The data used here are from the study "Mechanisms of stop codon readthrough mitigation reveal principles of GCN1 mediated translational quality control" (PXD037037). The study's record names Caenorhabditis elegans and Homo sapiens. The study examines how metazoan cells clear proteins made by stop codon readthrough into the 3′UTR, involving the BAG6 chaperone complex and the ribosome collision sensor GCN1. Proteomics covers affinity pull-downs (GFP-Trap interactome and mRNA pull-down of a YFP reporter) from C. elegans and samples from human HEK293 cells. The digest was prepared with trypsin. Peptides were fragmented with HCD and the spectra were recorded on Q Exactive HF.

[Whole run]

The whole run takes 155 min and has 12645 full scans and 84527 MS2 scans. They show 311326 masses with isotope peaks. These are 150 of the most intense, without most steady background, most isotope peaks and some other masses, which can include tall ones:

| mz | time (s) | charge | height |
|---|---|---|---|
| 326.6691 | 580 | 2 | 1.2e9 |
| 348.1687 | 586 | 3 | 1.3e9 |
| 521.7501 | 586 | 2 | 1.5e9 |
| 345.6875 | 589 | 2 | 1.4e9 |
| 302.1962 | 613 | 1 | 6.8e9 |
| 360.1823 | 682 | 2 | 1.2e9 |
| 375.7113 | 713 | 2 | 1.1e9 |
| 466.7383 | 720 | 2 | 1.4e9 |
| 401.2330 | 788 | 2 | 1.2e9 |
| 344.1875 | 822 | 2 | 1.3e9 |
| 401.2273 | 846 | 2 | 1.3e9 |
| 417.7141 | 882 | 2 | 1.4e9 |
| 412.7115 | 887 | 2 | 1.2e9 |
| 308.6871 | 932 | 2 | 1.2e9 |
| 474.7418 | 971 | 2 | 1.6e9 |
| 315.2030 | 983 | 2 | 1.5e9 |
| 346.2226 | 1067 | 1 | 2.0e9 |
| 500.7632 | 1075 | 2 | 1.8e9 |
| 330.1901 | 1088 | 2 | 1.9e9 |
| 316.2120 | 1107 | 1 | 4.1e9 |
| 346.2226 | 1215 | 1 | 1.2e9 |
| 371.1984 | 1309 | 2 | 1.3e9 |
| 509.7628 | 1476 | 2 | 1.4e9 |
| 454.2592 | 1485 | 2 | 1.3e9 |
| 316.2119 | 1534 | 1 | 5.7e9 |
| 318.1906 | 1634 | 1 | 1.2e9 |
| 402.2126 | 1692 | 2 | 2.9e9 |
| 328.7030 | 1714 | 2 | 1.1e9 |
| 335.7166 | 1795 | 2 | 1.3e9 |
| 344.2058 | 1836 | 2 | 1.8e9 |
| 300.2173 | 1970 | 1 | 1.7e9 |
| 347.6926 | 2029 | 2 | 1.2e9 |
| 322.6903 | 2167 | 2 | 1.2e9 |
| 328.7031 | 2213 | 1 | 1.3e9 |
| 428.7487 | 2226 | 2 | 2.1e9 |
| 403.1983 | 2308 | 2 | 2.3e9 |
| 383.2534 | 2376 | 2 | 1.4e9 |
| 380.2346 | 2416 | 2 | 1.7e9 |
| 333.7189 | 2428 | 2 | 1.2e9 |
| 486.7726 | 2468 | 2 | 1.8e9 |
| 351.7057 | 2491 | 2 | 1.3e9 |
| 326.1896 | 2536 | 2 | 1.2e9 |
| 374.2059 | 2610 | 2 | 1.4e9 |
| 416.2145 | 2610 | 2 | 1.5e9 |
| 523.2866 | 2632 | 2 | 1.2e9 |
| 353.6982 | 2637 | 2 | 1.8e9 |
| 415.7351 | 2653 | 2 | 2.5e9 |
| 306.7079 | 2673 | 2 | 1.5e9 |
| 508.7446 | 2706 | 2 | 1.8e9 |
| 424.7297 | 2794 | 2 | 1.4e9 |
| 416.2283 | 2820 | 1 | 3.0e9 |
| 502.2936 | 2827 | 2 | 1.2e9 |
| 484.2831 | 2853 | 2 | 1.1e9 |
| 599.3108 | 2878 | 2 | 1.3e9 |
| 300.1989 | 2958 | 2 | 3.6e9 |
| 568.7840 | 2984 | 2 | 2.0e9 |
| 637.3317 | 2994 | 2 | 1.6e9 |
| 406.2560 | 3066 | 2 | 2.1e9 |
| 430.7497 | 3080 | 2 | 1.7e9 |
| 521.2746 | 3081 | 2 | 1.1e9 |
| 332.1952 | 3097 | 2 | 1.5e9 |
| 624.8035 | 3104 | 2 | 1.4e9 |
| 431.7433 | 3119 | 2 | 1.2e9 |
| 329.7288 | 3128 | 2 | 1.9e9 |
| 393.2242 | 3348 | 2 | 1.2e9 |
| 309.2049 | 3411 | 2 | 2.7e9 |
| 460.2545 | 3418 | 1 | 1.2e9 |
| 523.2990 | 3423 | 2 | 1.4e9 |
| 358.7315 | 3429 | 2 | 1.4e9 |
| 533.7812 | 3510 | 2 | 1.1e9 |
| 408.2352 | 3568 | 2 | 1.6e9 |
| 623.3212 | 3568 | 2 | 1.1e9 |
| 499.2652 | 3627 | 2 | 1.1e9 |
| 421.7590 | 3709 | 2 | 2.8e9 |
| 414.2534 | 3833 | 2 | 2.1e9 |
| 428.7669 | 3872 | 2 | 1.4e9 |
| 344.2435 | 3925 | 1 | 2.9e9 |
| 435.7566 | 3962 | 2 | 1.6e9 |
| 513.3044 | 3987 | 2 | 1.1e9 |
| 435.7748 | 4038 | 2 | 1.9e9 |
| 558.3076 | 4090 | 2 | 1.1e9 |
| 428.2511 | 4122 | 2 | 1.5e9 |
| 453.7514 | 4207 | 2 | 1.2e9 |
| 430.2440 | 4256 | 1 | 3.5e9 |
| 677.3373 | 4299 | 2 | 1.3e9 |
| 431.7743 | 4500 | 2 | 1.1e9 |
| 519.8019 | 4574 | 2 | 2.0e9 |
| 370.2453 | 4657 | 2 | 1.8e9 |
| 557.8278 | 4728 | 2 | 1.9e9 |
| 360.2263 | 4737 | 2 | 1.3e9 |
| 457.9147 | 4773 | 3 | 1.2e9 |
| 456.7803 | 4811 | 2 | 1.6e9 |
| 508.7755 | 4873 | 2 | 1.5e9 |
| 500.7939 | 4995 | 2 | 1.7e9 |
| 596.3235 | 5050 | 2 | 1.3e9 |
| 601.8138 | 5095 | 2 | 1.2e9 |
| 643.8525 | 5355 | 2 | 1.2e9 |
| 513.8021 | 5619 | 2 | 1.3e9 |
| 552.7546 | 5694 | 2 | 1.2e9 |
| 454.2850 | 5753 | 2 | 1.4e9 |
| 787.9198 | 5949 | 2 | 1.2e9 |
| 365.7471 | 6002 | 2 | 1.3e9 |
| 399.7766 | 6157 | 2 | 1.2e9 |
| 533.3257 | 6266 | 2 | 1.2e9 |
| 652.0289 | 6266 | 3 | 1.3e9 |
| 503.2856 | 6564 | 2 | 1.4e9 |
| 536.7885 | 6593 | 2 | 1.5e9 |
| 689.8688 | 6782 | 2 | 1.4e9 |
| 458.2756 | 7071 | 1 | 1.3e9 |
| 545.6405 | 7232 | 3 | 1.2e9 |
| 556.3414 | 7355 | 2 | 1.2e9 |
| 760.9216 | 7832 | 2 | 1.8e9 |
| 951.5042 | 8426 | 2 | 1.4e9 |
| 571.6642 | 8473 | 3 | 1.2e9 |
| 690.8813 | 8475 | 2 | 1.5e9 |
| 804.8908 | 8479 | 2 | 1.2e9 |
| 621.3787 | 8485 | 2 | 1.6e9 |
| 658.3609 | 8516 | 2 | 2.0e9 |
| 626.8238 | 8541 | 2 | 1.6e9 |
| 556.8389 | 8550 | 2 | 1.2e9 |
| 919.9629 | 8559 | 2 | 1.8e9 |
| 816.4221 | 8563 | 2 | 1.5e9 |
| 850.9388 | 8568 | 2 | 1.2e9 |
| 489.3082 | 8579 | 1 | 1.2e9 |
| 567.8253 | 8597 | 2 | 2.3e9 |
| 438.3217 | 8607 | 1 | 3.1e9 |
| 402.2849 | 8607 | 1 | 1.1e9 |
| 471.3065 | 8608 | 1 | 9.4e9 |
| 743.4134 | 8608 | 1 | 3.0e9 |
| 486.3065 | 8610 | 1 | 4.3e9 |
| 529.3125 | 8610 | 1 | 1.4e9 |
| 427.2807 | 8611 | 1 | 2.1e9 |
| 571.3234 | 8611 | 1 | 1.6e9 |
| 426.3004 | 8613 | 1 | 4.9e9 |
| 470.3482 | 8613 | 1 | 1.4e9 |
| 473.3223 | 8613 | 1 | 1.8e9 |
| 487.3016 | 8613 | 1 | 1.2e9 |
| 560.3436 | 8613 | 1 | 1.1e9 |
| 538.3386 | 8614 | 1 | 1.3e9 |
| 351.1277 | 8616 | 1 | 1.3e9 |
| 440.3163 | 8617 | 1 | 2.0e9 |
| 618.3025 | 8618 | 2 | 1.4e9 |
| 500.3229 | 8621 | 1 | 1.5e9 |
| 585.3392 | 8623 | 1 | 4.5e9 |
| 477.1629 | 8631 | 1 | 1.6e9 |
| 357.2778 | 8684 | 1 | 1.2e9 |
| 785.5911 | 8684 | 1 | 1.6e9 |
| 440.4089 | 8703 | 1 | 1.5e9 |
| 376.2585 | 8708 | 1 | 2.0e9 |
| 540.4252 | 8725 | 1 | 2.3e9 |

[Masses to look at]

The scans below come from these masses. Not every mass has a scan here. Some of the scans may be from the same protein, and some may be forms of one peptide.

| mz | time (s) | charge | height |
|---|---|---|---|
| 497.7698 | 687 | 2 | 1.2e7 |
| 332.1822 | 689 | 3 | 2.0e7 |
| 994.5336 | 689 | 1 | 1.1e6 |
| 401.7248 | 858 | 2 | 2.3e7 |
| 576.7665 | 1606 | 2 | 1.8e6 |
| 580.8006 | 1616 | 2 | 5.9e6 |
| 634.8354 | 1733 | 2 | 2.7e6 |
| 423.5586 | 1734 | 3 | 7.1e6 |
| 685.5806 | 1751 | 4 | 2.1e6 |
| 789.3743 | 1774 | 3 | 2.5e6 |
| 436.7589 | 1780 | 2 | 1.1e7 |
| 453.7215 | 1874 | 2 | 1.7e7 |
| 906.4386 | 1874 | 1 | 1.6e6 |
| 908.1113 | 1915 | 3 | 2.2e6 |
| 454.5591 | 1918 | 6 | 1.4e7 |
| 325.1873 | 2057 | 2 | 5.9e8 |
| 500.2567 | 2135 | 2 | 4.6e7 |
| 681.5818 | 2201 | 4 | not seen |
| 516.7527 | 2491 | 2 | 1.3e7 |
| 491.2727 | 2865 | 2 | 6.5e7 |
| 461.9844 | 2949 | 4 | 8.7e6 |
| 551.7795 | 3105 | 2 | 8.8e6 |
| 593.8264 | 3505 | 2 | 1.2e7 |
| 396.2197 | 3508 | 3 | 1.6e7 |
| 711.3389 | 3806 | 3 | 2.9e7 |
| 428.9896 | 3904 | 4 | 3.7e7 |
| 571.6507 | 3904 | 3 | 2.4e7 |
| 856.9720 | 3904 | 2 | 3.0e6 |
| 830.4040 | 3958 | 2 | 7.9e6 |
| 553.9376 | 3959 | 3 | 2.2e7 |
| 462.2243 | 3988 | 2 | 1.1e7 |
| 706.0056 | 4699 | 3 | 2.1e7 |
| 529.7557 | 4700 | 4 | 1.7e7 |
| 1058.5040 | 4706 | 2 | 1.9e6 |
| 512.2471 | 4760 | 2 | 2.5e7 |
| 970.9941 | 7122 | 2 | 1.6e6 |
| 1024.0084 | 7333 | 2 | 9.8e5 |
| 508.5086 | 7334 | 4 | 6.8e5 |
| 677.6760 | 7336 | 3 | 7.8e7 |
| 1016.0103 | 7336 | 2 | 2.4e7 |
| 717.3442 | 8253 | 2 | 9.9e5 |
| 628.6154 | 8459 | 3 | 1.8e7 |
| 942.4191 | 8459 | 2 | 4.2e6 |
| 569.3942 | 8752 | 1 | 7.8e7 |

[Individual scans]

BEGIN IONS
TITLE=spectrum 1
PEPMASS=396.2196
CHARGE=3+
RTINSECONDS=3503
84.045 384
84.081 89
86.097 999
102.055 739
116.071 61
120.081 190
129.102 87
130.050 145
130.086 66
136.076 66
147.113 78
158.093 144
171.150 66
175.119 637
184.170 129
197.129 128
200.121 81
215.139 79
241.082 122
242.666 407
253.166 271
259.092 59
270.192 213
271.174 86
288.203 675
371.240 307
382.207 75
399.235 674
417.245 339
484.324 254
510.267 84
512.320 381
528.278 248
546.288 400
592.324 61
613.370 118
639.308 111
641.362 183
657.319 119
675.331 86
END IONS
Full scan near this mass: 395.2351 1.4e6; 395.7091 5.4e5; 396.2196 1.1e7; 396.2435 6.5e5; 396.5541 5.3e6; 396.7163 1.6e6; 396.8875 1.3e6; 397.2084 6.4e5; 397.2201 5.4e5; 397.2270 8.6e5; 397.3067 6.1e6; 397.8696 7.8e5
Labelled peaks: 84.045 Imm-E-H2O, 86.097 Imm-L/I, 102.055 Imm-E, 158.093 y1-NH3, 175.119 y1, 200.121 b3(2+), 241.082 int. EE-H2O, 253.166 b2-NH3, 259.092 int. EE, 270.192 b2, 271.174 y2-NH3, 288.203 y2, 371.240 a3, 382.207 b3-NH3, 399.235 b3, 417.245 y3, 484.324 a4, 512.320 b4, 528.278 y4-H2O, 546.288 y4, 613.370 a5, 641.362 b5, 657.319 y5-H2O, 675.331 y5
Possible identities: {"LRELEEELR": 0.99}

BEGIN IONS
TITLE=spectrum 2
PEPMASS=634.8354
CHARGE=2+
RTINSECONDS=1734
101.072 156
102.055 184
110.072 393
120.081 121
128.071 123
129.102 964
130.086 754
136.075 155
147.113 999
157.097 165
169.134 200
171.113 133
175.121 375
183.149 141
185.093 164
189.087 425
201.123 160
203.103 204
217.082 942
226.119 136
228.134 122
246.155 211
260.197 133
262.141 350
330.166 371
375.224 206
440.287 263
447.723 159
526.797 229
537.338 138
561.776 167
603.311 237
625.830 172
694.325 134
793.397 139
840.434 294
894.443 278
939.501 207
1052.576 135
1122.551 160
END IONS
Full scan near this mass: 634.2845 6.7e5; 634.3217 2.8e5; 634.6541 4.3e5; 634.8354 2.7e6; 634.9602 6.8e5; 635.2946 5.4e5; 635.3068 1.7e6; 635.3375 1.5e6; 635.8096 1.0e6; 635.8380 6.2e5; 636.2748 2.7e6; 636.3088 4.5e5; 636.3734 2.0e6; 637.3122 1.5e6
Labelled peaks: 102.055 Imm-E, 110.072 Imm-H, 129.102 y1-H2O, 130.086 y1-NH3, 147.113 y1, 157.097 int. VG, 189.087 a2, 217.082 b2, 262.141 y2, 330.166 b3, 375.224 y3, 447.723 b8(2+), 526.797 y9(2+), 561.776 b10(2+), 625.830 precursor-H2O(2+), 840.434 y7, 894.443 b8, 939.501 y8, 1052.576 y9, 1122.551 b10
Possible identities: {"SELVGRHDLDK": 0.99}

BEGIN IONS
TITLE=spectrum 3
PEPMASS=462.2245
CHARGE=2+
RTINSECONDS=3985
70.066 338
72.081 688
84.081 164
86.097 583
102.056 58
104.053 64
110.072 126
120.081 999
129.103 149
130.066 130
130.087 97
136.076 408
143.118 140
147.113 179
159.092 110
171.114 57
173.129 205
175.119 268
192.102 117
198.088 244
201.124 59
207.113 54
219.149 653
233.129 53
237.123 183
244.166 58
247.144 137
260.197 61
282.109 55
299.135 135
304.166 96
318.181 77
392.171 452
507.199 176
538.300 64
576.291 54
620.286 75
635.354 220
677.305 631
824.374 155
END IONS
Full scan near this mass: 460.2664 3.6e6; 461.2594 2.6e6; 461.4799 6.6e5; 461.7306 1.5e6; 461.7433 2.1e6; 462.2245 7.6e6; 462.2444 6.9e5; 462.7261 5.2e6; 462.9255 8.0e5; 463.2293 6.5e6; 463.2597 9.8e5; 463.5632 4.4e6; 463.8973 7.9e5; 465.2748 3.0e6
Labelled peaks: 72.081 Imm-V, 86.097 Imm-L/I, 120.081 Imm-F, 143.118 int. GI-CO, 171.114 int. GI, 175.119 y1, 219.149 a2, 247.144 b2, 304.166 b3, 318.181 int. FGI, 392.171 y3, 507.199 y4, 620.286 y5, 677.305 y6, 824.374 y7
Possible identities: {"VFGIDGC(cam)R": 0.99}

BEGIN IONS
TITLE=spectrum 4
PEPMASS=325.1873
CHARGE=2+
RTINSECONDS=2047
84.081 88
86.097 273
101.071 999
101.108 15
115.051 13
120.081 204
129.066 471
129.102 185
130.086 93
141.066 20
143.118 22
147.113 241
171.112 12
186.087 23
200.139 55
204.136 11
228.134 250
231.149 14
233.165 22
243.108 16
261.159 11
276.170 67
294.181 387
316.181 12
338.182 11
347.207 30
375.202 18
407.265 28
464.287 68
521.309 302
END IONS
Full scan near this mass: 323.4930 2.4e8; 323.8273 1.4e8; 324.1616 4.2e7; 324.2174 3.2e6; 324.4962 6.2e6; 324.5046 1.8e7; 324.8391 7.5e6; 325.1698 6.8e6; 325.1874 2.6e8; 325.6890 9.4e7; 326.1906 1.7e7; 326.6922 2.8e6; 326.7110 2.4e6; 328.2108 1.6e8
Labelled peaks: 84.081 Imm-K-NH3, 86.097 Imm-L/I, 101.071 a2, 101.108 Imm-K, 115.051 int. GG, 120.081 Imm-F, 129.066 b2, 129.102 y1-H2O, 130.086 y1-NH3, 143.118 int. GI-CO, 147.113 y1, 171.112 int. GI, 186.087 b3, 228.134 int. GGI, 243.108 b4, 261.159 y5(2+), 276.170 y2-H2O, 294.181 y2, 316.181 precursor-H2O(2+), 338.182 b5-H2O, 375.202 int. GGIF, 407.265 y3, 464.287 y4, 521.309 y5
Possible identities: {"GAGGIFK": 0.85}

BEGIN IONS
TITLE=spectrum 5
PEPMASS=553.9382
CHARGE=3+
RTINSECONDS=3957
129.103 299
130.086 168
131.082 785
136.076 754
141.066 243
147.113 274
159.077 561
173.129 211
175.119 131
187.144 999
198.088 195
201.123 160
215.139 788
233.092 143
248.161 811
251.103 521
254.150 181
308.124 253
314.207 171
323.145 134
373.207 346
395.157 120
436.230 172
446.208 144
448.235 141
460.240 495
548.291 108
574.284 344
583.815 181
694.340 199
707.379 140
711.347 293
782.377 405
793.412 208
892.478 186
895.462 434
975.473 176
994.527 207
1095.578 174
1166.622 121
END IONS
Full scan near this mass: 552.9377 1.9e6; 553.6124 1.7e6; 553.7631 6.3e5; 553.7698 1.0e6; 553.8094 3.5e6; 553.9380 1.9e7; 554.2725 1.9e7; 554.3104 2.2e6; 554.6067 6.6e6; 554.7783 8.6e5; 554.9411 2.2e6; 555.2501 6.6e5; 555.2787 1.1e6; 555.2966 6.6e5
Labelled peaks: 129.103 y1-H2O, 130.086 y1-NH3, 131.082 a2, 136.076 Imm-Y, 141.066 b2-H2O, 147.113 y1, 159.077 b2, 173.129 int. TV-CO, 198.088 b3-H2O, 201.123 int. TV, 248.161 y2, 314.207 int. TVI, 323.145 int. AHN, 436.230 int. IAHN, 448.235 y8(2+), 460.240 y4, 548.291 y10(2+), 574.284 y5, 583.815 y11(2+), 711.347 y6, 782.377 y7, 895.462 y8, 994.527 y9, 1095.578 y10, 1166.622 y11
Possible identities: {"ASGN(deam)YATVIAHNPDTK": 0.95}

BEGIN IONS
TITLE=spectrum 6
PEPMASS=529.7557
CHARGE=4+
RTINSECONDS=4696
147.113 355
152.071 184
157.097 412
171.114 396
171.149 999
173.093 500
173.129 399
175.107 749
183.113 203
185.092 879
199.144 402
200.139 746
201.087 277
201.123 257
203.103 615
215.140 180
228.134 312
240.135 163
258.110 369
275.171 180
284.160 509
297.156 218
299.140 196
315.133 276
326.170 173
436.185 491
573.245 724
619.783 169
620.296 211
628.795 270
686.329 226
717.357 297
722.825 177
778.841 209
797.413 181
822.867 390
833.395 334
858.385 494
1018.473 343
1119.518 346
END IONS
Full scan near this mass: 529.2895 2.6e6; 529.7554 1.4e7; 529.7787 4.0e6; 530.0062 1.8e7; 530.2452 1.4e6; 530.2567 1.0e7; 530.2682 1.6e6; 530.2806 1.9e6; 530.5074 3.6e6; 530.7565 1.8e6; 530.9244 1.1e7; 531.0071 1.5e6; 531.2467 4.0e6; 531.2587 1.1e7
Labelled peaks: nothing assigned
Possible identities: no peptide assigned

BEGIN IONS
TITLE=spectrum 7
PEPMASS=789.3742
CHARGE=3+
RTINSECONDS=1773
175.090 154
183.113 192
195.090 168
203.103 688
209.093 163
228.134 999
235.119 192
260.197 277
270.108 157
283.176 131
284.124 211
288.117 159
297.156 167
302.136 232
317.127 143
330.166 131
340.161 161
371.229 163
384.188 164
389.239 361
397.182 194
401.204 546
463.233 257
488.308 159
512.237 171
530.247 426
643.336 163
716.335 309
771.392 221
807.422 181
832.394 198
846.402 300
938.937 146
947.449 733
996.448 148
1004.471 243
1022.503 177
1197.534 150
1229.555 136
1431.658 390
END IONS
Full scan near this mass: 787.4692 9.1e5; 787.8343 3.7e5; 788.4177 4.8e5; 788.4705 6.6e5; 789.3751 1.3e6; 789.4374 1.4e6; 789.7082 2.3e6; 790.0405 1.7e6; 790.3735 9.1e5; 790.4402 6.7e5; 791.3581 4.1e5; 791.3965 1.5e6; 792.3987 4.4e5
Labelled peaks: 203.103 y2, 228.134 b3, 317.127 int. AMN, 340.161 y3, 397.182 y4, 463.233 int. PVEH, 716.335 y14(2+), 938.937 y18-NH3(2+), 947.449 y18(2+), 1004.471 y19(2+), 1197.534 y12, 1431.658 y14
Possible identities: {"GVAMNPVEHPHGGGNHQHIGHPS": 0.90}

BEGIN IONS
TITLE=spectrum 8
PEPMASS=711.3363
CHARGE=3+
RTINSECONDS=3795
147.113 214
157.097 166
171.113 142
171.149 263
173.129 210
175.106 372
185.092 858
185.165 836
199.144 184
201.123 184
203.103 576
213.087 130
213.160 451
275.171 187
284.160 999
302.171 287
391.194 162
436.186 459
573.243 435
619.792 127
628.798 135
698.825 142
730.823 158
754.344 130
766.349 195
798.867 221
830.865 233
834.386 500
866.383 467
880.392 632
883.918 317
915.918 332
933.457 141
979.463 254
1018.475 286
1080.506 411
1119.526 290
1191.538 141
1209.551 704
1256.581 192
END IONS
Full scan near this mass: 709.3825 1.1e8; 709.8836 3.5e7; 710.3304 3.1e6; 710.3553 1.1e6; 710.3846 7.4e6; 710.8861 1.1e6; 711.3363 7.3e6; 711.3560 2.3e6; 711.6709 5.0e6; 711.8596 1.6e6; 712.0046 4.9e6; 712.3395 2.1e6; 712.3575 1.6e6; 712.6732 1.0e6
Labelled peaks: nothing assigned
Possible identities: none found

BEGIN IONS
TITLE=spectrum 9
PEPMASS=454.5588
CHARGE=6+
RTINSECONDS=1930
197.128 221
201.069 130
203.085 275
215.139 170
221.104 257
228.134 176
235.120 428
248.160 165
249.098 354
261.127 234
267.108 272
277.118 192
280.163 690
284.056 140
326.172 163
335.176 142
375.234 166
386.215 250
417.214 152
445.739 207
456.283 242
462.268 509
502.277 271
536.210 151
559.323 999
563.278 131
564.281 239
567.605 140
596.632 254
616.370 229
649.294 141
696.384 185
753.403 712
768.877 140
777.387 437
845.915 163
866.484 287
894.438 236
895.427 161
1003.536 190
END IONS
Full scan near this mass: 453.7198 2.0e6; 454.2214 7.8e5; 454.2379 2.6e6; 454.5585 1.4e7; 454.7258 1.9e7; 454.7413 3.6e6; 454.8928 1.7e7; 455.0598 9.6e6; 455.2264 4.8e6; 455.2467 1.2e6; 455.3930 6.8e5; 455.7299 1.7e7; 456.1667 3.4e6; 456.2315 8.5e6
Against scan 7, the neutral mass is about 356.21 Da heavier. Shared peaks include that scan's b3. Shifted by that mass, divided by the ion's charge: that scan's y2 to 559.323 (y5 here), y3 to 696.384 (y6 here), y4 to 753.403 (y7 here), y14(2+) to 894.438 (y17(2+) here).
Labelled peaks: 197.128 int. PV, 203.085 int. AM, 228.134 b3, 235.120 int. HP, 249.098 int. EH-H2O, 267.108 int. EH, 280.163 y5(2+), 326.172 int. PVE, 375.234 y3, 462.268 y4, 502.277 y9(2+), 559.323 y5, 564.281 y16(3+), 596.632 y17(3+), 696.384 y6, 753.403 y7, 768.877 y15-NH3(2+), 777.387 y15(2+), 845.915 y16(2+), 866.484 y8, 894.438 y17(2+), 1003.536 y9
Possible identities: {"GVAMNPVEHPHGGGNHQHIGHPSTVR": 0.90}

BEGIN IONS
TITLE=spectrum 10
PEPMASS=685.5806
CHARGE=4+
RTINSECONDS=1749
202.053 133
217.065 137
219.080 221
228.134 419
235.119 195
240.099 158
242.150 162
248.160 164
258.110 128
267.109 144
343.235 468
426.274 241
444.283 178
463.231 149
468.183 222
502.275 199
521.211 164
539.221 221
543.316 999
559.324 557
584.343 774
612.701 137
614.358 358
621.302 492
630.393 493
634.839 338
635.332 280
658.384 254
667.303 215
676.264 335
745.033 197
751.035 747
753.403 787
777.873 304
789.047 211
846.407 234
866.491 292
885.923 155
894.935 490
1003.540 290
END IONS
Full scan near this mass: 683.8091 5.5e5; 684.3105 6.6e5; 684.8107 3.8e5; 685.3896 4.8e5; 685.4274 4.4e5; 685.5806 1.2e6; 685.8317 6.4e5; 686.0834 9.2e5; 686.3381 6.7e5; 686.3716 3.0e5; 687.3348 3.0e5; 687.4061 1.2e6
Labelled peaks: 228.134 b3, 463.231 int. PVEH, 502.275 y9(2+), 521.211 int. PHGGGN(deam), 559.324 y5, 634.839 y11(2+), 751.035 y21(3+), 753.403 y7, 777.873 y15(2+), 789.047 y22(3+), 846.407 y16(2+), 866.491 y8, 885.923 y17-H2O(2+), 894.935 y17(2+), 1003.540 y9
Possible identities: {"GVAM(ox)NPVEHPHGGGN(deam)HQHIGHPSTVR": 0.40, "GVAMNP(ox)VEHPHGGGN(deam)HQHIGHPSTVR": 0.20, "GVAM(ox)NPVEHPHGGGNHQ(deam)HIGHPSTVR": 0.10, "GVAMNPVEH(ox)PHGGGN(deam)HQHIGHPSTVR": 0.10}
Too few site-determining ions to place the modification firmly.

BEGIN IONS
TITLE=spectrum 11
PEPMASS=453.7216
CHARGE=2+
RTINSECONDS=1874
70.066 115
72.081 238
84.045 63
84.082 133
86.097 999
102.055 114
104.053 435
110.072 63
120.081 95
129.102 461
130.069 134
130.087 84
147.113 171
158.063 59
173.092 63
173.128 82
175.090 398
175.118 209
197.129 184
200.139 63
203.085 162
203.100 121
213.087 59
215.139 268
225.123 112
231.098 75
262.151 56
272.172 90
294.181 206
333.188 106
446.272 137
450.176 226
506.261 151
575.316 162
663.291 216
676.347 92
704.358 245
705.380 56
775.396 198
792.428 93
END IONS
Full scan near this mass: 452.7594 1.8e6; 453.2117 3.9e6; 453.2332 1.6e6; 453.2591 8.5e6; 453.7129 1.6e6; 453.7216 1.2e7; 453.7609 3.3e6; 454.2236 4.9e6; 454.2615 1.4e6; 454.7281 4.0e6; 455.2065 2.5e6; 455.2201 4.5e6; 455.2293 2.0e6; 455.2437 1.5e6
Labelled peaks: 84.045 Imm-E-H2O, 86.097 Imm-L/I, 102.055 Imm-E, 104.053 Imm-M, 175.090 a2, 175.118 y1, 203.085 b2, 262.151 y2, 333.188 y3, 446.272 y4, 575.316 y5, 704.358 y6, 775.396 y7
Possible identities: {"MAEELASR": 0.99}

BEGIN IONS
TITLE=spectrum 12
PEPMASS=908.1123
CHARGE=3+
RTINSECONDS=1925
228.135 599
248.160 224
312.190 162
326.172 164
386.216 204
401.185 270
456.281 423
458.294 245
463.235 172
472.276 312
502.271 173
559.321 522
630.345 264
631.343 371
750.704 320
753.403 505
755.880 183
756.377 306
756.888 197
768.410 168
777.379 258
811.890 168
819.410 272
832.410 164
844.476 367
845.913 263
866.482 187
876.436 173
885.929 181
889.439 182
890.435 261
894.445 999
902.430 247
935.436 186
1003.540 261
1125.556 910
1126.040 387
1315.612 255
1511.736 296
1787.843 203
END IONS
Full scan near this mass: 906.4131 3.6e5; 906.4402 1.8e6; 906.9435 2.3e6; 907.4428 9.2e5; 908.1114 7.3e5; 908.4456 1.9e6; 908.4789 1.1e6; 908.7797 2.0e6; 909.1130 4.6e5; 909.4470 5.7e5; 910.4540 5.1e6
The same neutral mass as scan 9, at another charge and at about the same time. The peaks in common include scan 9's y5, y7, y8, y9, y9(2+), y15(2+), y16(2+) and y17(2+).
Labelled peaks: 228.135 b3, 326.172 int. PVE, 502.271 y9(2+), 559.321 y5, 753.403 y7, 777.379 y15(2+), 845.913 y16(2+), 866.482 y8, 885.929 y17-NH3(2+), 894.445 y17(2+), 902.430 precursor-NH3(3+), 935.436 b9, 1003.540 y9, 1125.556 y21(2+)
Possible identities: {"GVAMNPVEHPHGGGNHQHIGHPSTVR": 0.90}

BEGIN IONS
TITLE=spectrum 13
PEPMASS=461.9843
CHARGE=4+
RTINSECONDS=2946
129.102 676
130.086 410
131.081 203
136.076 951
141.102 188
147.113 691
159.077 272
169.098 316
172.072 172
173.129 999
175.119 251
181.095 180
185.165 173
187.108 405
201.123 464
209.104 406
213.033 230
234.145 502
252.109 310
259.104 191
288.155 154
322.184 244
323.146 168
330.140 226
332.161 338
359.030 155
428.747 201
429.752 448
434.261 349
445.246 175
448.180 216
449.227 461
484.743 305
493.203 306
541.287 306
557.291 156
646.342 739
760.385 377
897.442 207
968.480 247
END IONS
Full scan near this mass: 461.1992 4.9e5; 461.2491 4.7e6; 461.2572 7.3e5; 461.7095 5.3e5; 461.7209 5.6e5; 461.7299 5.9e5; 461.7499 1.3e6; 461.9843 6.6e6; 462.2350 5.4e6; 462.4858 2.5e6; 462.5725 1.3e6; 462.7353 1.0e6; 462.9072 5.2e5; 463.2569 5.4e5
Labelled peaks: 129.102 y1-H2O, 130.086 y1-NH3, 131.081 a2, 136.076 Imm-Y, 147.113 y1, 159.077 b2, 172.072 int. GN, 173.129 int. TV-CO, 201.123 int. TV, 209.104 int. AH, 252.109 int. HN, 259.104 int. SGN, 288.155 int. TK(cm), 323.146 int. AHN, 330.140 b4, 434.261 y3, 449.227 y7(2+), 484.743 y8(2+), 493.203 b5, 541.287 y9(2+), 646.342 y5, 760.385 y6, 897.442 y7, 968.480 y8
Possible identities: {"ASGNYATVIAHNPDTK(cm)K": 0.70}

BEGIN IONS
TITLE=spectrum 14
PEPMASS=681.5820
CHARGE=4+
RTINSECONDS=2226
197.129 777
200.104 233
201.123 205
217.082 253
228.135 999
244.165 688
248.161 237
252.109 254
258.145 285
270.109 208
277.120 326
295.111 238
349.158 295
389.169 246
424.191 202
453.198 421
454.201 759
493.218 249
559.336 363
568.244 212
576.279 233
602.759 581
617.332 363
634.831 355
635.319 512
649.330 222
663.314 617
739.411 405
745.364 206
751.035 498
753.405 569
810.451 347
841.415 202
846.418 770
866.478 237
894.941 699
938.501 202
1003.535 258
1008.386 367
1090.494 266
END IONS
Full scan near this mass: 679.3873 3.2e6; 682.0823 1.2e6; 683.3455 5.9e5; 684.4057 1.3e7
Compared with scan 12, this peptide measures about 0.98 Da heavier. Recurring here: scan 12's b3, y7, y8 and y9. Moved by the same mass, divided by the ion's charge: scan 12's y16(2+) to 846.418, y17(2+) to 894.941.
Labelled peaks: 228.135 b3, 252.109 int. HGG, 576.279 b11-H2O(2+), 634.831 y11(2+), 751.035 y21(3+), 753.405 y7, 846.418 y16(2+), 866.478 y8, 894.941 y17(2+), 1003.535 y9
Possible identities: {"GVAMNPVEHPHGGGN(deam)HQHIGHPSTVR": 0.65, "GVAMNPVEHPHGGGNHQ(deam)HIGHPSTVR": 0.10, "GVAMN(deam)PVEHPHGGGNHQHIGHPSTVR": 0.05}
Too few site-determining ions to place the modification firmly.

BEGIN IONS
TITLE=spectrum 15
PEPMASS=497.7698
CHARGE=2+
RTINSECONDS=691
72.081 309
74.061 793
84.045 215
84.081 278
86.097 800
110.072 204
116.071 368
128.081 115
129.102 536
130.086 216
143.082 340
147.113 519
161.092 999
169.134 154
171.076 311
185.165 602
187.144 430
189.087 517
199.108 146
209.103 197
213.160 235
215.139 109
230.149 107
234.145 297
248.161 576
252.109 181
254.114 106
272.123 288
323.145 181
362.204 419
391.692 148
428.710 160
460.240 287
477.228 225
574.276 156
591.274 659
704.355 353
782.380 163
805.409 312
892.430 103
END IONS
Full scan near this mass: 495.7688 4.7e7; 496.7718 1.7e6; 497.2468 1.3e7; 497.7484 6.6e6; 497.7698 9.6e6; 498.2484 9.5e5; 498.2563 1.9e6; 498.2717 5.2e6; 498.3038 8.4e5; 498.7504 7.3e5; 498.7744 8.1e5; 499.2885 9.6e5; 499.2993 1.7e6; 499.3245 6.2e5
Against scan 5, the neutral mass is about 665.27 Da lighter. Recurring here: scan 5's y1, y2, y4 and y7.
Labelled peaks: 72.081 Imm-V, 74.061 Imm-T, 84.081 Imm-K-NH3, 86.097 Imm-L/I, 110.072 Imm-H, 129.102 y1-H2O, 130.086 y1-NH3, 147.113 y1, 185.165 a2, 213.160 b2, 230.149 y2-H2O, 248.161 y2, 323.145 int. AHN, 391.692 y7(2+), 460.240 y4, 782.380 y7
Possible identities: {"VIAHNPDTK": 0.99}

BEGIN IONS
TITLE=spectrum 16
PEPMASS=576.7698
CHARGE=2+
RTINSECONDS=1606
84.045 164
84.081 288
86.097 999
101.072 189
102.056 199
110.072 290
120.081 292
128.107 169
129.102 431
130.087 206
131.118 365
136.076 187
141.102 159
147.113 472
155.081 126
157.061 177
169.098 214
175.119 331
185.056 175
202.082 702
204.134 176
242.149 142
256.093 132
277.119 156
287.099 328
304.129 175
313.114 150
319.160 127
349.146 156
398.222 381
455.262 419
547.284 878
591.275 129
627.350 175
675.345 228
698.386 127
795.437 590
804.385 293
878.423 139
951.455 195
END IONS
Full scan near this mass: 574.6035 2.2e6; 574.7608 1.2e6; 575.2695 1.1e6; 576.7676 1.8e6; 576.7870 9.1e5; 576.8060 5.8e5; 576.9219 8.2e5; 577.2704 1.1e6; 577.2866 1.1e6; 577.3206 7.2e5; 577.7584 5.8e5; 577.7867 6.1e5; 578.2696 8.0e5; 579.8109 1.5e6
Labelled peaks: 84.045 Imm-E-H2O, 101.072 Imm-Q, 102.056 Imm-E, 120.081 Imm-F, 175.119 y1, 185.056 b2-NH3, 202.082 b2, 547.284 y5, 675.345 y6, 804.385 y7, 951.455 y8
Possible identities: {"SNFEQPTSSR": 0.99}

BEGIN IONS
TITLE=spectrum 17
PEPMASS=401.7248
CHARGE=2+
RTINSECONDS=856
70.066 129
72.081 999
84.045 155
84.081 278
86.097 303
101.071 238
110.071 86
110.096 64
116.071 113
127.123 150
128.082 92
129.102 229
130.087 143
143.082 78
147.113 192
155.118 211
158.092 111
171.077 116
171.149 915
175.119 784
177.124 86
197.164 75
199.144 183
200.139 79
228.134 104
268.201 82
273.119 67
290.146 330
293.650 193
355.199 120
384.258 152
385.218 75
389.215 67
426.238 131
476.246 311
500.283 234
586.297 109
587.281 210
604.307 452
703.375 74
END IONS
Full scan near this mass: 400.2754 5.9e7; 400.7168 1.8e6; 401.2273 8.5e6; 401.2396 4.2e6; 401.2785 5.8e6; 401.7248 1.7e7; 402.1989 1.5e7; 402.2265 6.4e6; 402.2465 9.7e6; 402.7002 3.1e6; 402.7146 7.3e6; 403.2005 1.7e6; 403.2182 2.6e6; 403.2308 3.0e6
Labelled peaks: 72.081 Imm-V, 84.045 Imm-Q-NH3, 101.071 Imm-Q, 158.092 y1-NH3, 171.149 a2, 175.119 y1, 199.144 b2, 200.139 int. VQ-CO, 228.134 int. VQ, 273.119 y2-NH3, 290.146 y2, 293.650 y5-H2O(2+), 389.215 y3, 476.246 y4, 586.297 y5-H2O, 587.281 y5-NH3, 604.307 y5, 703.375 y6
Possible identities: {"VVQSVN(deam)R": 0.99}

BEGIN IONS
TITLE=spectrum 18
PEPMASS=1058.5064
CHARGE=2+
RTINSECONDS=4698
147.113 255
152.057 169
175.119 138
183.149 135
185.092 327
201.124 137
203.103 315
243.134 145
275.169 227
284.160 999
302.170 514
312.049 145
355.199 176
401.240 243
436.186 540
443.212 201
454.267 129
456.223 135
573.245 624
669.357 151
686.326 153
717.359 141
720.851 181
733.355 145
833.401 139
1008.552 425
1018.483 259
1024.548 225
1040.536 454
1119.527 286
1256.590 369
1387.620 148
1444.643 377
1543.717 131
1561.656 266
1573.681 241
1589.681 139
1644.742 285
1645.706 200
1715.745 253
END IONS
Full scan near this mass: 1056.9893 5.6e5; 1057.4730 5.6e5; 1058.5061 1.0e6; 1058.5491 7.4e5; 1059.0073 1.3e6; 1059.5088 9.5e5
Labelled peaks: nothing assigned
Possible identities: no confident match

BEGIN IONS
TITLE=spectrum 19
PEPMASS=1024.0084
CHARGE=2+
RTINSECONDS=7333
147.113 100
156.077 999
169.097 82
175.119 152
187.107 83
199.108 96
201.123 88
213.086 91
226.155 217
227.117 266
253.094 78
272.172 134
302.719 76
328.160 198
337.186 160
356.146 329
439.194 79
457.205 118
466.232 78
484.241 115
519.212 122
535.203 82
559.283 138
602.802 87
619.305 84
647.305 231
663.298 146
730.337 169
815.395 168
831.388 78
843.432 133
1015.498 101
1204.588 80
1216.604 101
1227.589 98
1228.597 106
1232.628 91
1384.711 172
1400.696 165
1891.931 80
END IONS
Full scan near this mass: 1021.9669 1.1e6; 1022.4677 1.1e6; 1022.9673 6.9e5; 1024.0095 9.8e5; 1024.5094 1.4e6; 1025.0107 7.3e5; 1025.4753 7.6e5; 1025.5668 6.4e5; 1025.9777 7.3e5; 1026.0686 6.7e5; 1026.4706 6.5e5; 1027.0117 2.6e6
Labelled peaks: 156.077 y1, 169.097 int. PA, 187.107 int. SV, 201.123 int. LS, 226.155 b2, 227.117 y2, 328.160 y3, 337.186 b3-H2O, 356.146 int. PEE, 439.194 y4-H2O, 457.205 y4, 466.232 b4-H2O, 484.241 b4, 519.212 int. PEEY, 602.802 b10(2+), 619.305 a5, 647.305 b5, 730.337 y7, 815.395 b7, 843.432 y8, 1015.498 precursor-NH3(2+), 1204.588 b10, 1232.628 y11, 1400.696 y13, 1891.931 b17
Possible identities: {"KPEEYPAP(ox)YLLSSVETAH": 0.50, "KPEEYP(ox)APYLLSSVETAH": 0.20}
Too few site-determining ions to place the modification firmly.

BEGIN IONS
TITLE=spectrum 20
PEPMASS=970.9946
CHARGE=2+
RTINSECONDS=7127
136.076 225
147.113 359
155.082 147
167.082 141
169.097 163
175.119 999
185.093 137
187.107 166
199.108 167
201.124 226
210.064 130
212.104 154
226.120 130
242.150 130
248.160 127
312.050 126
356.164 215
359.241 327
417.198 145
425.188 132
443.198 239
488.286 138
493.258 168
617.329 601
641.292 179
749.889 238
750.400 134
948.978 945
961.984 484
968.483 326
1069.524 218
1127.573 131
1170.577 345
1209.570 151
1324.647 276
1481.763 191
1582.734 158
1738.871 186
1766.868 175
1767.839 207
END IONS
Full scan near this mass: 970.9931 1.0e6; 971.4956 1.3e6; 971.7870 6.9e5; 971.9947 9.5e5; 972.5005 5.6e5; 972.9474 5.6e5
Labelled peaks: 167.082 int. SP-H2O, 175.119 y1, 185.093 int. SP, 199.108 int. PT, 201.124 int. IS, 356.164 b3, 359.241 y3, 425.188 b4-H2O, 443.198 b4, 488.286 y4, 493.258 y8(2+), 617.329 y5, 641.292 b6, 749.889 y13(2+), 961.984 precursor-H2O(2+), 968.483 y8-NH3, 1069.524 y9-NH3, 1170.577 y10-NH3, 1324.647 b12, 1481.763 y13-NH3, 1582.734 b14, 1738.871 a16, 1766.868 b16
Possible identities: {"(pyro)-QMISPTLTTPRDEELAR": 0.99}

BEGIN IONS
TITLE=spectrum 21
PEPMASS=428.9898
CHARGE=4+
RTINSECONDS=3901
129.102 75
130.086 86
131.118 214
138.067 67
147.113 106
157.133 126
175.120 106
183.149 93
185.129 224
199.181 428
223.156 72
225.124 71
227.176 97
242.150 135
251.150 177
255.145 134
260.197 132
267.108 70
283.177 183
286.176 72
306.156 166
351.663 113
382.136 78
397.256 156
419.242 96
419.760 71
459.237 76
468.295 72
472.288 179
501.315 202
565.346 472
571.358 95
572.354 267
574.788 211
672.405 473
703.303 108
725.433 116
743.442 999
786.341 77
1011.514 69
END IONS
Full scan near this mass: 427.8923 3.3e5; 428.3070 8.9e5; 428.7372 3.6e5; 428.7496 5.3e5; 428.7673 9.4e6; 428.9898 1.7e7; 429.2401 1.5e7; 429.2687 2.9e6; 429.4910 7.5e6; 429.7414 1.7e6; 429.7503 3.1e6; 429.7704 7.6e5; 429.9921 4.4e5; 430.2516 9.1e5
Labelled peaks: 129.102 y1-H2O, 130.086 y1-NH3, 147.113 y1, 199.181 a2, 227.176 b2, 260.197 y2, 283.177 y5(2+), 306.156 int. PAH, 382.136 int. HED, 397.256 y3, 419.242 int. PAHL, 468.295 y4, 565.346 y5, 574.788 y10(2+), 1011.514 y9
Possible identities: {"ILQPIHEDTTPAHLK": 0.99}

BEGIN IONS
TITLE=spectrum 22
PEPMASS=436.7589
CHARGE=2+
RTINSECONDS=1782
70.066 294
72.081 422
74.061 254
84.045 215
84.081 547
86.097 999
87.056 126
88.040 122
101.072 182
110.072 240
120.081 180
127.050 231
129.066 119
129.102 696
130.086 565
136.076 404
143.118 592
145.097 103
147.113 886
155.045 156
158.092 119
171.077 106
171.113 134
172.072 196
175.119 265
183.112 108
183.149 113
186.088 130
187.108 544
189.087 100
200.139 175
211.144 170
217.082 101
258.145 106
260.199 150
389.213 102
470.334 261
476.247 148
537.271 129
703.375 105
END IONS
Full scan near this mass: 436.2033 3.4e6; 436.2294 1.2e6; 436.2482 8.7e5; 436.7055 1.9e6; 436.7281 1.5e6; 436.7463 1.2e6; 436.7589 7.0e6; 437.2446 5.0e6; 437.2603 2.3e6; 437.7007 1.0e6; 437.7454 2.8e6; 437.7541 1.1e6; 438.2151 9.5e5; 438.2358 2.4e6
Labelled peaks: 70.066 Imm-P, 74.061 a1, 84.081 Imm-K-NH3, 86.097 Imm-L/I, 88.040 Imm-D, 129.102 y1-H2O, 130.086 y1-NH3, 147.113 y1, 189.087 a2, 217.082 b2, 260.199 y2, 470.334 y4
Possible identities: {"TDK(cm)PLLK": 0.75}

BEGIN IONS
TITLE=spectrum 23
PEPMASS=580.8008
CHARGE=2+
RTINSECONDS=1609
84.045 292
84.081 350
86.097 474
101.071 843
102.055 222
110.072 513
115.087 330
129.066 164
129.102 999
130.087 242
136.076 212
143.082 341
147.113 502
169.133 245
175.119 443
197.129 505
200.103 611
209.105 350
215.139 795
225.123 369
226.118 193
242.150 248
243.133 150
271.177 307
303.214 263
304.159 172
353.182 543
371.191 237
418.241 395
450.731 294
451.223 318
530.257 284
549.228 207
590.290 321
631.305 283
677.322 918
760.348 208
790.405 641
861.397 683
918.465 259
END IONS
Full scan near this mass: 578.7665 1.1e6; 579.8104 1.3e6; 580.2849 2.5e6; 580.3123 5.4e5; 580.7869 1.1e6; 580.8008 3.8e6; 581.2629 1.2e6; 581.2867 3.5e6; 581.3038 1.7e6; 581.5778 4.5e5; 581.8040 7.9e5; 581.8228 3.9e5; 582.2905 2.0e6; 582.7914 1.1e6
Labelled peaks: 84.045 Imm-E-H2O, 84.081 Imm-K-NH3, 86.097 Imm-L/I, 101.071 Imm-Q, 102.055 a1, 129.102 y1-H2O, 130.087 y1-NH3, 147.113 y1, 215.139 a2, 225.123 b2-H2O, 242.150 int. LQ, 243.133 b2, 303.214 y2, 353.182 b3-H2O, 371.191 b3, 418.241 y3, 450.731 y8-H2O(2+), 451.223 y8-NH3(2+), 590.290 y5, 677.322 y6, 790.405 y7, 918.465 y8
Possible identities: {"ELQLSGDDRK": 0.99}

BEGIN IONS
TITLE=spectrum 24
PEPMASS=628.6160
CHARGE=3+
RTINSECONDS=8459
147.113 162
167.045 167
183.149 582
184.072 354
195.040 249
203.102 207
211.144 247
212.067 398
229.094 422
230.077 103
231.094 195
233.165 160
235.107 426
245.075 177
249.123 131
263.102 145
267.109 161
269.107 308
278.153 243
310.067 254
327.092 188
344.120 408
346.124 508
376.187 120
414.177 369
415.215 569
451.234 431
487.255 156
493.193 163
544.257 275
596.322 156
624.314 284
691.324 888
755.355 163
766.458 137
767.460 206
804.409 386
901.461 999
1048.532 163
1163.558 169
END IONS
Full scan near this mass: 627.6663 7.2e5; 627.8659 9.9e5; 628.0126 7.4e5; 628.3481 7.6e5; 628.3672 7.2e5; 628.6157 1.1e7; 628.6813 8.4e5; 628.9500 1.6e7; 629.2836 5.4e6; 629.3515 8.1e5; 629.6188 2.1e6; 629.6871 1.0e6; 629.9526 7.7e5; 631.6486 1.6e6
Labelled peaks: 147.113 y1, 183.149 int. PI-CO, 211.144 int. PI, 212.067 b2-NH3, 229.094 b2, 230.077 int. ND, 235.107 int. DF-CO, 245.075 int. ED, 249.123 int. FT, 263.102 int. DF, 267.109 int. EH, 269.107 int. HM, 278.153 y2, 327.092 b3-NH3, 344.120 b3, 346.124 int. TED, 414.177 int. FEH, 415.215 y3, 451.234 y7(2+), 487.255 int. PIFE, 493.193 int. DFTE, 544.257 y4, 624.314 int. PIFEH, 691.324 y5, 755.355 int. PIFEHM, 804.409 y6, 901.461 y7, 1048.532 y8, 1163.558 y9
Possible identities: {"NNDFTEDFPIFEHMK": 0.99}

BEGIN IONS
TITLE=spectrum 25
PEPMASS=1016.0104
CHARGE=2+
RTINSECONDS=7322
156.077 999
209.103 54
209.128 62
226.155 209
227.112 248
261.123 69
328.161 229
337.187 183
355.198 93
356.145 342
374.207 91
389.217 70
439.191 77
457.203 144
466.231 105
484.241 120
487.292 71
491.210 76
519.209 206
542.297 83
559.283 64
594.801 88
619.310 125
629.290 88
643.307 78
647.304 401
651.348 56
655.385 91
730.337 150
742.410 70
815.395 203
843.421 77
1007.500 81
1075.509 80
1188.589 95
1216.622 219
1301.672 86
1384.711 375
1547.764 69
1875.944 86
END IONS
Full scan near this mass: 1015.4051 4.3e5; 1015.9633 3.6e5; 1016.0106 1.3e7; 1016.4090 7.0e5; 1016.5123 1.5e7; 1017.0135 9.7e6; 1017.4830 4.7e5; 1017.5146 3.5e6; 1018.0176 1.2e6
Labelled peaks: 156.077 y1, 209.103 y2-H2O, 209.128 b2-NH3, 226.155 b2, 227.112 y2, 261.123 int. YP, 328.161 y3, 337.187 b3-H2O, 355.198 b3, 356.145 int. PEE, 374.207 int. PYL, 439.191 y4-H2O, 457.203 y4, 466.231 b4-H2O, 484.241 b4, 487.292 int. PYLL, 519.209 int. PEEY, 542.297 int. PAPYL, 594.801 b10(2+), 619.310 a5, 629.290 b5-H2O, 643.307 y6, 647.304 b5, 651.348 b11(2+), 655.385 int. PAPYLL, 730.337 y7, 815.395 b7, 843.421 y8, 1007.500 precursor-NH3(2+), 1075.509 b9, 1188.589 b10, 1216.622 y11, 1301.672 b11, 1384.711 y13, 1547.764 y14, 1875.944 b17
Possible identities: {"KPEEYPAPYLLSSVETAH": 0.98}

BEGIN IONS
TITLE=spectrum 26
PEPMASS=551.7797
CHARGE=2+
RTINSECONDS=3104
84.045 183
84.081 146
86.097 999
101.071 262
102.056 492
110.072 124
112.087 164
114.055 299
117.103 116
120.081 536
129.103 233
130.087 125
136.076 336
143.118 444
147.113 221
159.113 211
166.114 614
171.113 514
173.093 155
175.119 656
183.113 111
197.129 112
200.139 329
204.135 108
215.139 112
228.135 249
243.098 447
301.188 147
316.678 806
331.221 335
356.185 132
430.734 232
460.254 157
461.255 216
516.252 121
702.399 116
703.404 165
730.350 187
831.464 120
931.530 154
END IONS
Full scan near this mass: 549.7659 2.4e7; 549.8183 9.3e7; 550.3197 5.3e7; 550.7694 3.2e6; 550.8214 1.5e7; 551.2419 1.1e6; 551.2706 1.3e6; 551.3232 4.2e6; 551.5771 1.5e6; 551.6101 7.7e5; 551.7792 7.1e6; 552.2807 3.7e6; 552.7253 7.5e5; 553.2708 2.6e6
Labelled peaks: 84.045 Imm-E-H2O, 86.097 Imm-L/I, 102.056 Imm-E, 112.087 Imm-R-NH3, 114.055 b1, 175.119 y1, 243.098 b2, 316.678 y5(2+), 331.221 y2, 356.185 b3, 430.734 y7(2+), 516.252 y4-NH3, 730.350 y6-NH3
Possible identities: {"(ac)-AEIDVSDRR": 0.99}

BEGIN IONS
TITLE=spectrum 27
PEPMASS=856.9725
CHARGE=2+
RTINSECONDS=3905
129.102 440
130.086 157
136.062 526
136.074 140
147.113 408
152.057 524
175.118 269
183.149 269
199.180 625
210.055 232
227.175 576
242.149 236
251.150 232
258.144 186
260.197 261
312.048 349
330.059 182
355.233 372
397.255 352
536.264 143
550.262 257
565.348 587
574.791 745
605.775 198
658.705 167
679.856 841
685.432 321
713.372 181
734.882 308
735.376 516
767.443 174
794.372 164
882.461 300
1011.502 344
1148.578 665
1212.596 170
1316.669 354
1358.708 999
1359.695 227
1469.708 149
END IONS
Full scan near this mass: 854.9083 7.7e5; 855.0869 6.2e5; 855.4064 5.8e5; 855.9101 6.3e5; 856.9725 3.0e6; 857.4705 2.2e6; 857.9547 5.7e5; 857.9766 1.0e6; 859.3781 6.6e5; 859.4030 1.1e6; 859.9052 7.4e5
The same neutral mass as scan 21, in a different charge state and at about the same time. Shared peaks include that scan's b2, y1, y2, y3, y5 and y9.
Labelled peaks: 129.102 y1-H2O, 130.086 y1-NH3, 147.113 y1, 199.180 a2, 227.175 b2, 242.149 int. LQ, 251.150 int. IH, 260.197 y2, 355.233 b3, 397.255 y3, 565.348 y5, 574.791 b10(2+), 679.856 y12(2+), 734.882 y13-H2O(2+), 735.376 y13-NH3(2+), 767.443 y7, 882.461 y8, 1011.502 y9, 1148.578 b10, 1316.669 b12, 1358.708 y12
Possible identities: {"ILQPIHEDTTPAHLK": 0.99}

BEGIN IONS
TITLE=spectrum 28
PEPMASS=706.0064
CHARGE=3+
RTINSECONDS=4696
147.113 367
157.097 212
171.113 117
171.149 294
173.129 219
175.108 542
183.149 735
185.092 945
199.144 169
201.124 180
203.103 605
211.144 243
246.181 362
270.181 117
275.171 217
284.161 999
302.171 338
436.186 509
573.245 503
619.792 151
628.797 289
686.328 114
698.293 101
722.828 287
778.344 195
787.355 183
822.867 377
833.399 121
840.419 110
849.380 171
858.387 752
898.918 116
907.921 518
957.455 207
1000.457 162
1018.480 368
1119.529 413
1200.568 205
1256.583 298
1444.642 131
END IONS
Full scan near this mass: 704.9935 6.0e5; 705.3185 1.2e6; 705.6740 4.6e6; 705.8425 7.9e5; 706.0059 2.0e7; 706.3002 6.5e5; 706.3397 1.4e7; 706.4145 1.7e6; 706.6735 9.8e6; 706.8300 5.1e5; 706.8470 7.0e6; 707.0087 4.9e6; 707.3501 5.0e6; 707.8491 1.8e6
Labelled peaks: nothing assigned
Possible identities: unassigned

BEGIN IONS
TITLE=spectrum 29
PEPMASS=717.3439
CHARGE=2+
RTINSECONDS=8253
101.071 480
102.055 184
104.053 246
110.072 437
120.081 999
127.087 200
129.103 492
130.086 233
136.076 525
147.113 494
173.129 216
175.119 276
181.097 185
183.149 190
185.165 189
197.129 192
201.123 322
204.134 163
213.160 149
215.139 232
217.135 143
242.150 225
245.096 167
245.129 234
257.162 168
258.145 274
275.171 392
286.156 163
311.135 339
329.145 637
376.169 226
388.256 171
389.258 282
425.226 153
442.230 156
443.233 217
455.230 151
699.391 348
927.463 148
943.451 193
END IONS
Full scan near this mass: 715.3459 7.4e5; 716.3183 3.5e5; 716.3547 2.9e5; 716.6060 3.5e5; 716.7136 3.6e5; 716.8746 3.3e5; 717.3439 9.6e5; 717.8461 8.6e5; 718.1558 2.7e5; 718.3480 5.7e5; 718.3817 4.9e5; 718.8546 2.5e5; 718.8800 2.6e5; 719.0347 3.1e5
Labelled peaks: 104.053 Imm-M, 120.081 Imm-F, 129.103 y1-H2O, 130.086 y1-NH3, 136.076 Imm-Y, 147.113 y1, 181.097 b2-CH4SO, 204.134 y2, 245.096 b2, 311.135 int. P(ox)TN-H2O, 329.145 int. P(ox)TN, 943.451 y8
Possible identities: {"M(ox)PFVP(ox)TNYFTGK": 0.20, "MP(ox)FVP(ox)TNYFTGK": 0.15}
Too few site-determining ions to place the modification firmly.

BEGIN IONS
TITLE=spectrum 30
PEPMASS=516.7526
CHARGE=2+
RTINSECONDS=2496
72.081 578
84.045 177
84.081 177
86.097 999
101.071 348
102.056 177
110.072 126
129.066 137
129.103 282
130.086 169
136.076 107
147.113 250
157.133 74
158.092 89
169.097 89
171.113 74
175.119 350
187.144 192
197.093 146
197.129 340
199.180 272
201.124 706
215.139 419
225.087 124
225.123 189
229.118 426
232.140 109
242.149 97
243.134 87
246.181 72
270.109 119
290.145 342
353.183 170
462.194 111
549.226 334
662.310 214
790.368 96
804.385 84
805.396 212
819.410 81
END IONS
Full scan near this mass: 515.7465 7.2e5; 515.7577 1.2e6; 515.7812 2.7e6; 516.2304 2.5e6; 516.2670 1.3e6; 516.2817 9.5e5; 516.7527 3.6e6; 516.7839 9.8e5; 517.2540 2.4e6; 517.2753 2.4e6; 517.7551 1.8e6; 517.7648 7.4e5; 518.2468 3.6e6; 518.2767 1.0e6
Compared with scan 23, the neutral mass is about 128.10 Da lighter. Recurring here: that scan's b2. Moved by the same mass: scan 23's y2 to 175.119 (y1 here), y3 to 290.145 (y2 here), y5 to 462.194 (y4 here), y6 to 549.226 (y5 here), y7 to 662.310 (y6 here).
Labelled peaks: 84.045 Imm-E-H2O, 86.097 Imm-L/I, 101.071 Imm-Q, 102.056 a1, 158.092 y1-NH3, 175.119 y1, 215.139 a2, 225.123 b2-H2O, 243.134 b2, 290.145 y2, 353.183 b3-H2O, 462.194 y4, 549.226 y5, 662.310 y6, 790.368 y7
Possible identities: {"ELQLSGDDR": 0.99}

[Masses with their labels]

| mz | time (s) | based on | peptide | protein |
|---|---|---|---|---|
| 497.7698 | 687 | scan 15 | VIAHNPDTK | rpl-8 |
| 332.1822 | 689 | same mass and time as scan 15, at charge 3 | VIAHNPDTK | rpl-8 |
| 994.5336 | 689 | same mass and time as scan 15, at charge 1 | VIAHNPDTK | rpl-8 |
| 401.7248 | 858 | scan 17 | VVQSVN(deam)R | rpl-8 |
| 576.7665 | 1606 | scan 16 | SNFEQPTSSR | THO complex subunit 2 (Q22624) |
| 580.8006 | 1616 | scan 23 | ELQLSGDDRK | C26B2.7 |
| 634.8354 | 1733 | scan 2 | SELVGRHDLDK | C26B2.7 |
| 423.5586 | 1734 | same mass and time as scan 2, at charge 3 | SELVGRHDLDK | C26B2.7 |
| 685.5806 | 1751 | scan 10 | GVAM(ox)NPVEHPHGGGN(deam)HQHIGHPSTVR (site uncertain) | rpl-8 |
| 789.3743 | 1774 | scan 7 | GVAMNPVEHPHGGGNHQHIGHPS | rpl-8 |
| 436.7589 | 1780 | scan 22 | TDK(cm)PLLK (uncertain) | rpl-8, if the peptide is right |
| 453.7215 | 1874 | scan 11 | MAEELASR | mrpl-9 |
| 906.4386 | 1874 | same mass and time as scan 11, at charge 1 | MAEELASR | mrpl-9 |
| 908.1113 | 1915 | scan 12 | GVAMNPVEHPHGGGNHQHIGHPSTVR | rpl-8 |
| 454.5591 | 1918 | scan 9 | GVAMNPVEHPHGGGNHQHIGHPSTVR | rpl-8 |
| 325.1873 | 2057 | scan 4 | GAGGIFK | rpl-8 |
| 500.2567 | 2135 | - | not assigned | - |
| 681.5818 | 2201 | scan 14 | GVAMNPVEHPHGGGN(deam)HQHIGHPSTVR (uncertain) | rpl-8, if the peptide is right |
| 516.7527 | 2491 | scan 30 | ELQLSGDDR | C26B2.7 |
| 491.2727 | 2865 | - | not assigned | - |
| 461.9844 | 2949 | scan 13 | ASGNYATVIAHNPDTK(cm)K (uncertain) | rpl-8, if the peptide is right |
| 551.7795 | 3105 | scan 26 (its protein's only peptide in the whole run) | (ac)-AEIDVSDRR | ttm-1 (rests on one peptide) |
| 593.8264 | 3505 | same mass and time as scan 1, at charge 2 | LRELEEELR | unc-44 |
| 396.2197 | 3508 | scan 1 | LRELEEELR | unc-44 |
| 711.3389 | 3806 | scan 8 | not assigned | - |
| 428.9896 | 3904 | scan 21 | ILQPIHEDTTPAHLK | K Homology domain-containing protein (Q8MXD9) |
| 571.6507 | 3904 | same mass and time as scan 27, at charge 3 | ILQPIHEDTTPAHLK | K Homology domain-containing protein (Q8MXD9) |
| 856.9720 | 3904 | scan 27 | ILQPIHEDTTPAHLK | K Homology domain-containing protein (Q8MXD9) |
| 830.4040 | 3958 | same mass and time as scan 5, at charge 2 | ASGN(deam)YATVIAHNPDTK | rpl-8 |
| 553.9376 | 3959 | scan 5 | ASGN(deam)YATVIAHNPDTK | rpl-8 |
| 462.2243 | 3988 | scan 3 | VFGIDGC(cam)R | gcst-1 |
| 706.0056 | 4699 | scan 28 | not assigned | - |
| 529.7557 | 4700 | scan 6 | not assigned | - |
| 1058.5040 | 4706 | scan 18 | not assigned | - |
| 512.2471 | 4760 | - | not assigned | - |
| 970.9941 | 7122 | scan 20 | (pyro)-QMISPTLTTPRDEELAR | mrpl-9 |
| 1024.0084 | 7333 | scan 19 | KPEEYPAP(ox)YLLSSVETAH (uncertain) | K12H4.5, if the peptide is right |
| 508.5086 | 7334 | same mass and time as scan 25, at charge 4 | KPEEYPAPYLLSSVETAH | K12H4.5 |
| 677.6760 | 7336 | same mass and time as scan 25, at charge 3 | KPEEYPAPYLLSSVETAH | K12H4.5 |
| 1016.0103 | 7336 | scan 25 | KPEEYPAPYLLSSVETAH | K12H4.5 |
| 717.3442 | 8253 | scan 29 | M(ox)PFVP(ox)TNYFTGK (only a guess) | gcst-1, if the peptide is right |
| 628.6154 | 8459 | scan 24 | NNDFTEDFPIFEHMK | mrpl-9 |
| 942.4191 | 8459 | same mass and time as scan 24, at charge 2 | NNDFTEDFPIFEHMK | mrpl-9 |
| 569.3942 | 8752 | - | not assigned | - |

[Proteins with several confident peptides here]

- Scans 2, 23 and 30: 3 peptides of Cytochrome c oxidase assembly protein COX20, mitochondrial (C26B2.7, Q18196). These scans cover residues 67-77 and 121-130 of its 135 residues.
- Scans 4, 5, 7, 9, 10, 12, 15 and 17: 6 peptides of Large ribosomal subunit protein uL2 (rpl-8, Q9XVF7). These scans cover residues 11-17, 129-144, 157-163 and 201-226 of its 260 residues. Scans 13, 14 and 22 may belong here too.
- Scans 11, 20 and 24: 3 peptides of Large ribosomal subunit protein bL9m (mrpl-9, Q95X39). These scans cover residues 119-126, 225-241 and 254-268 of its 276 residues.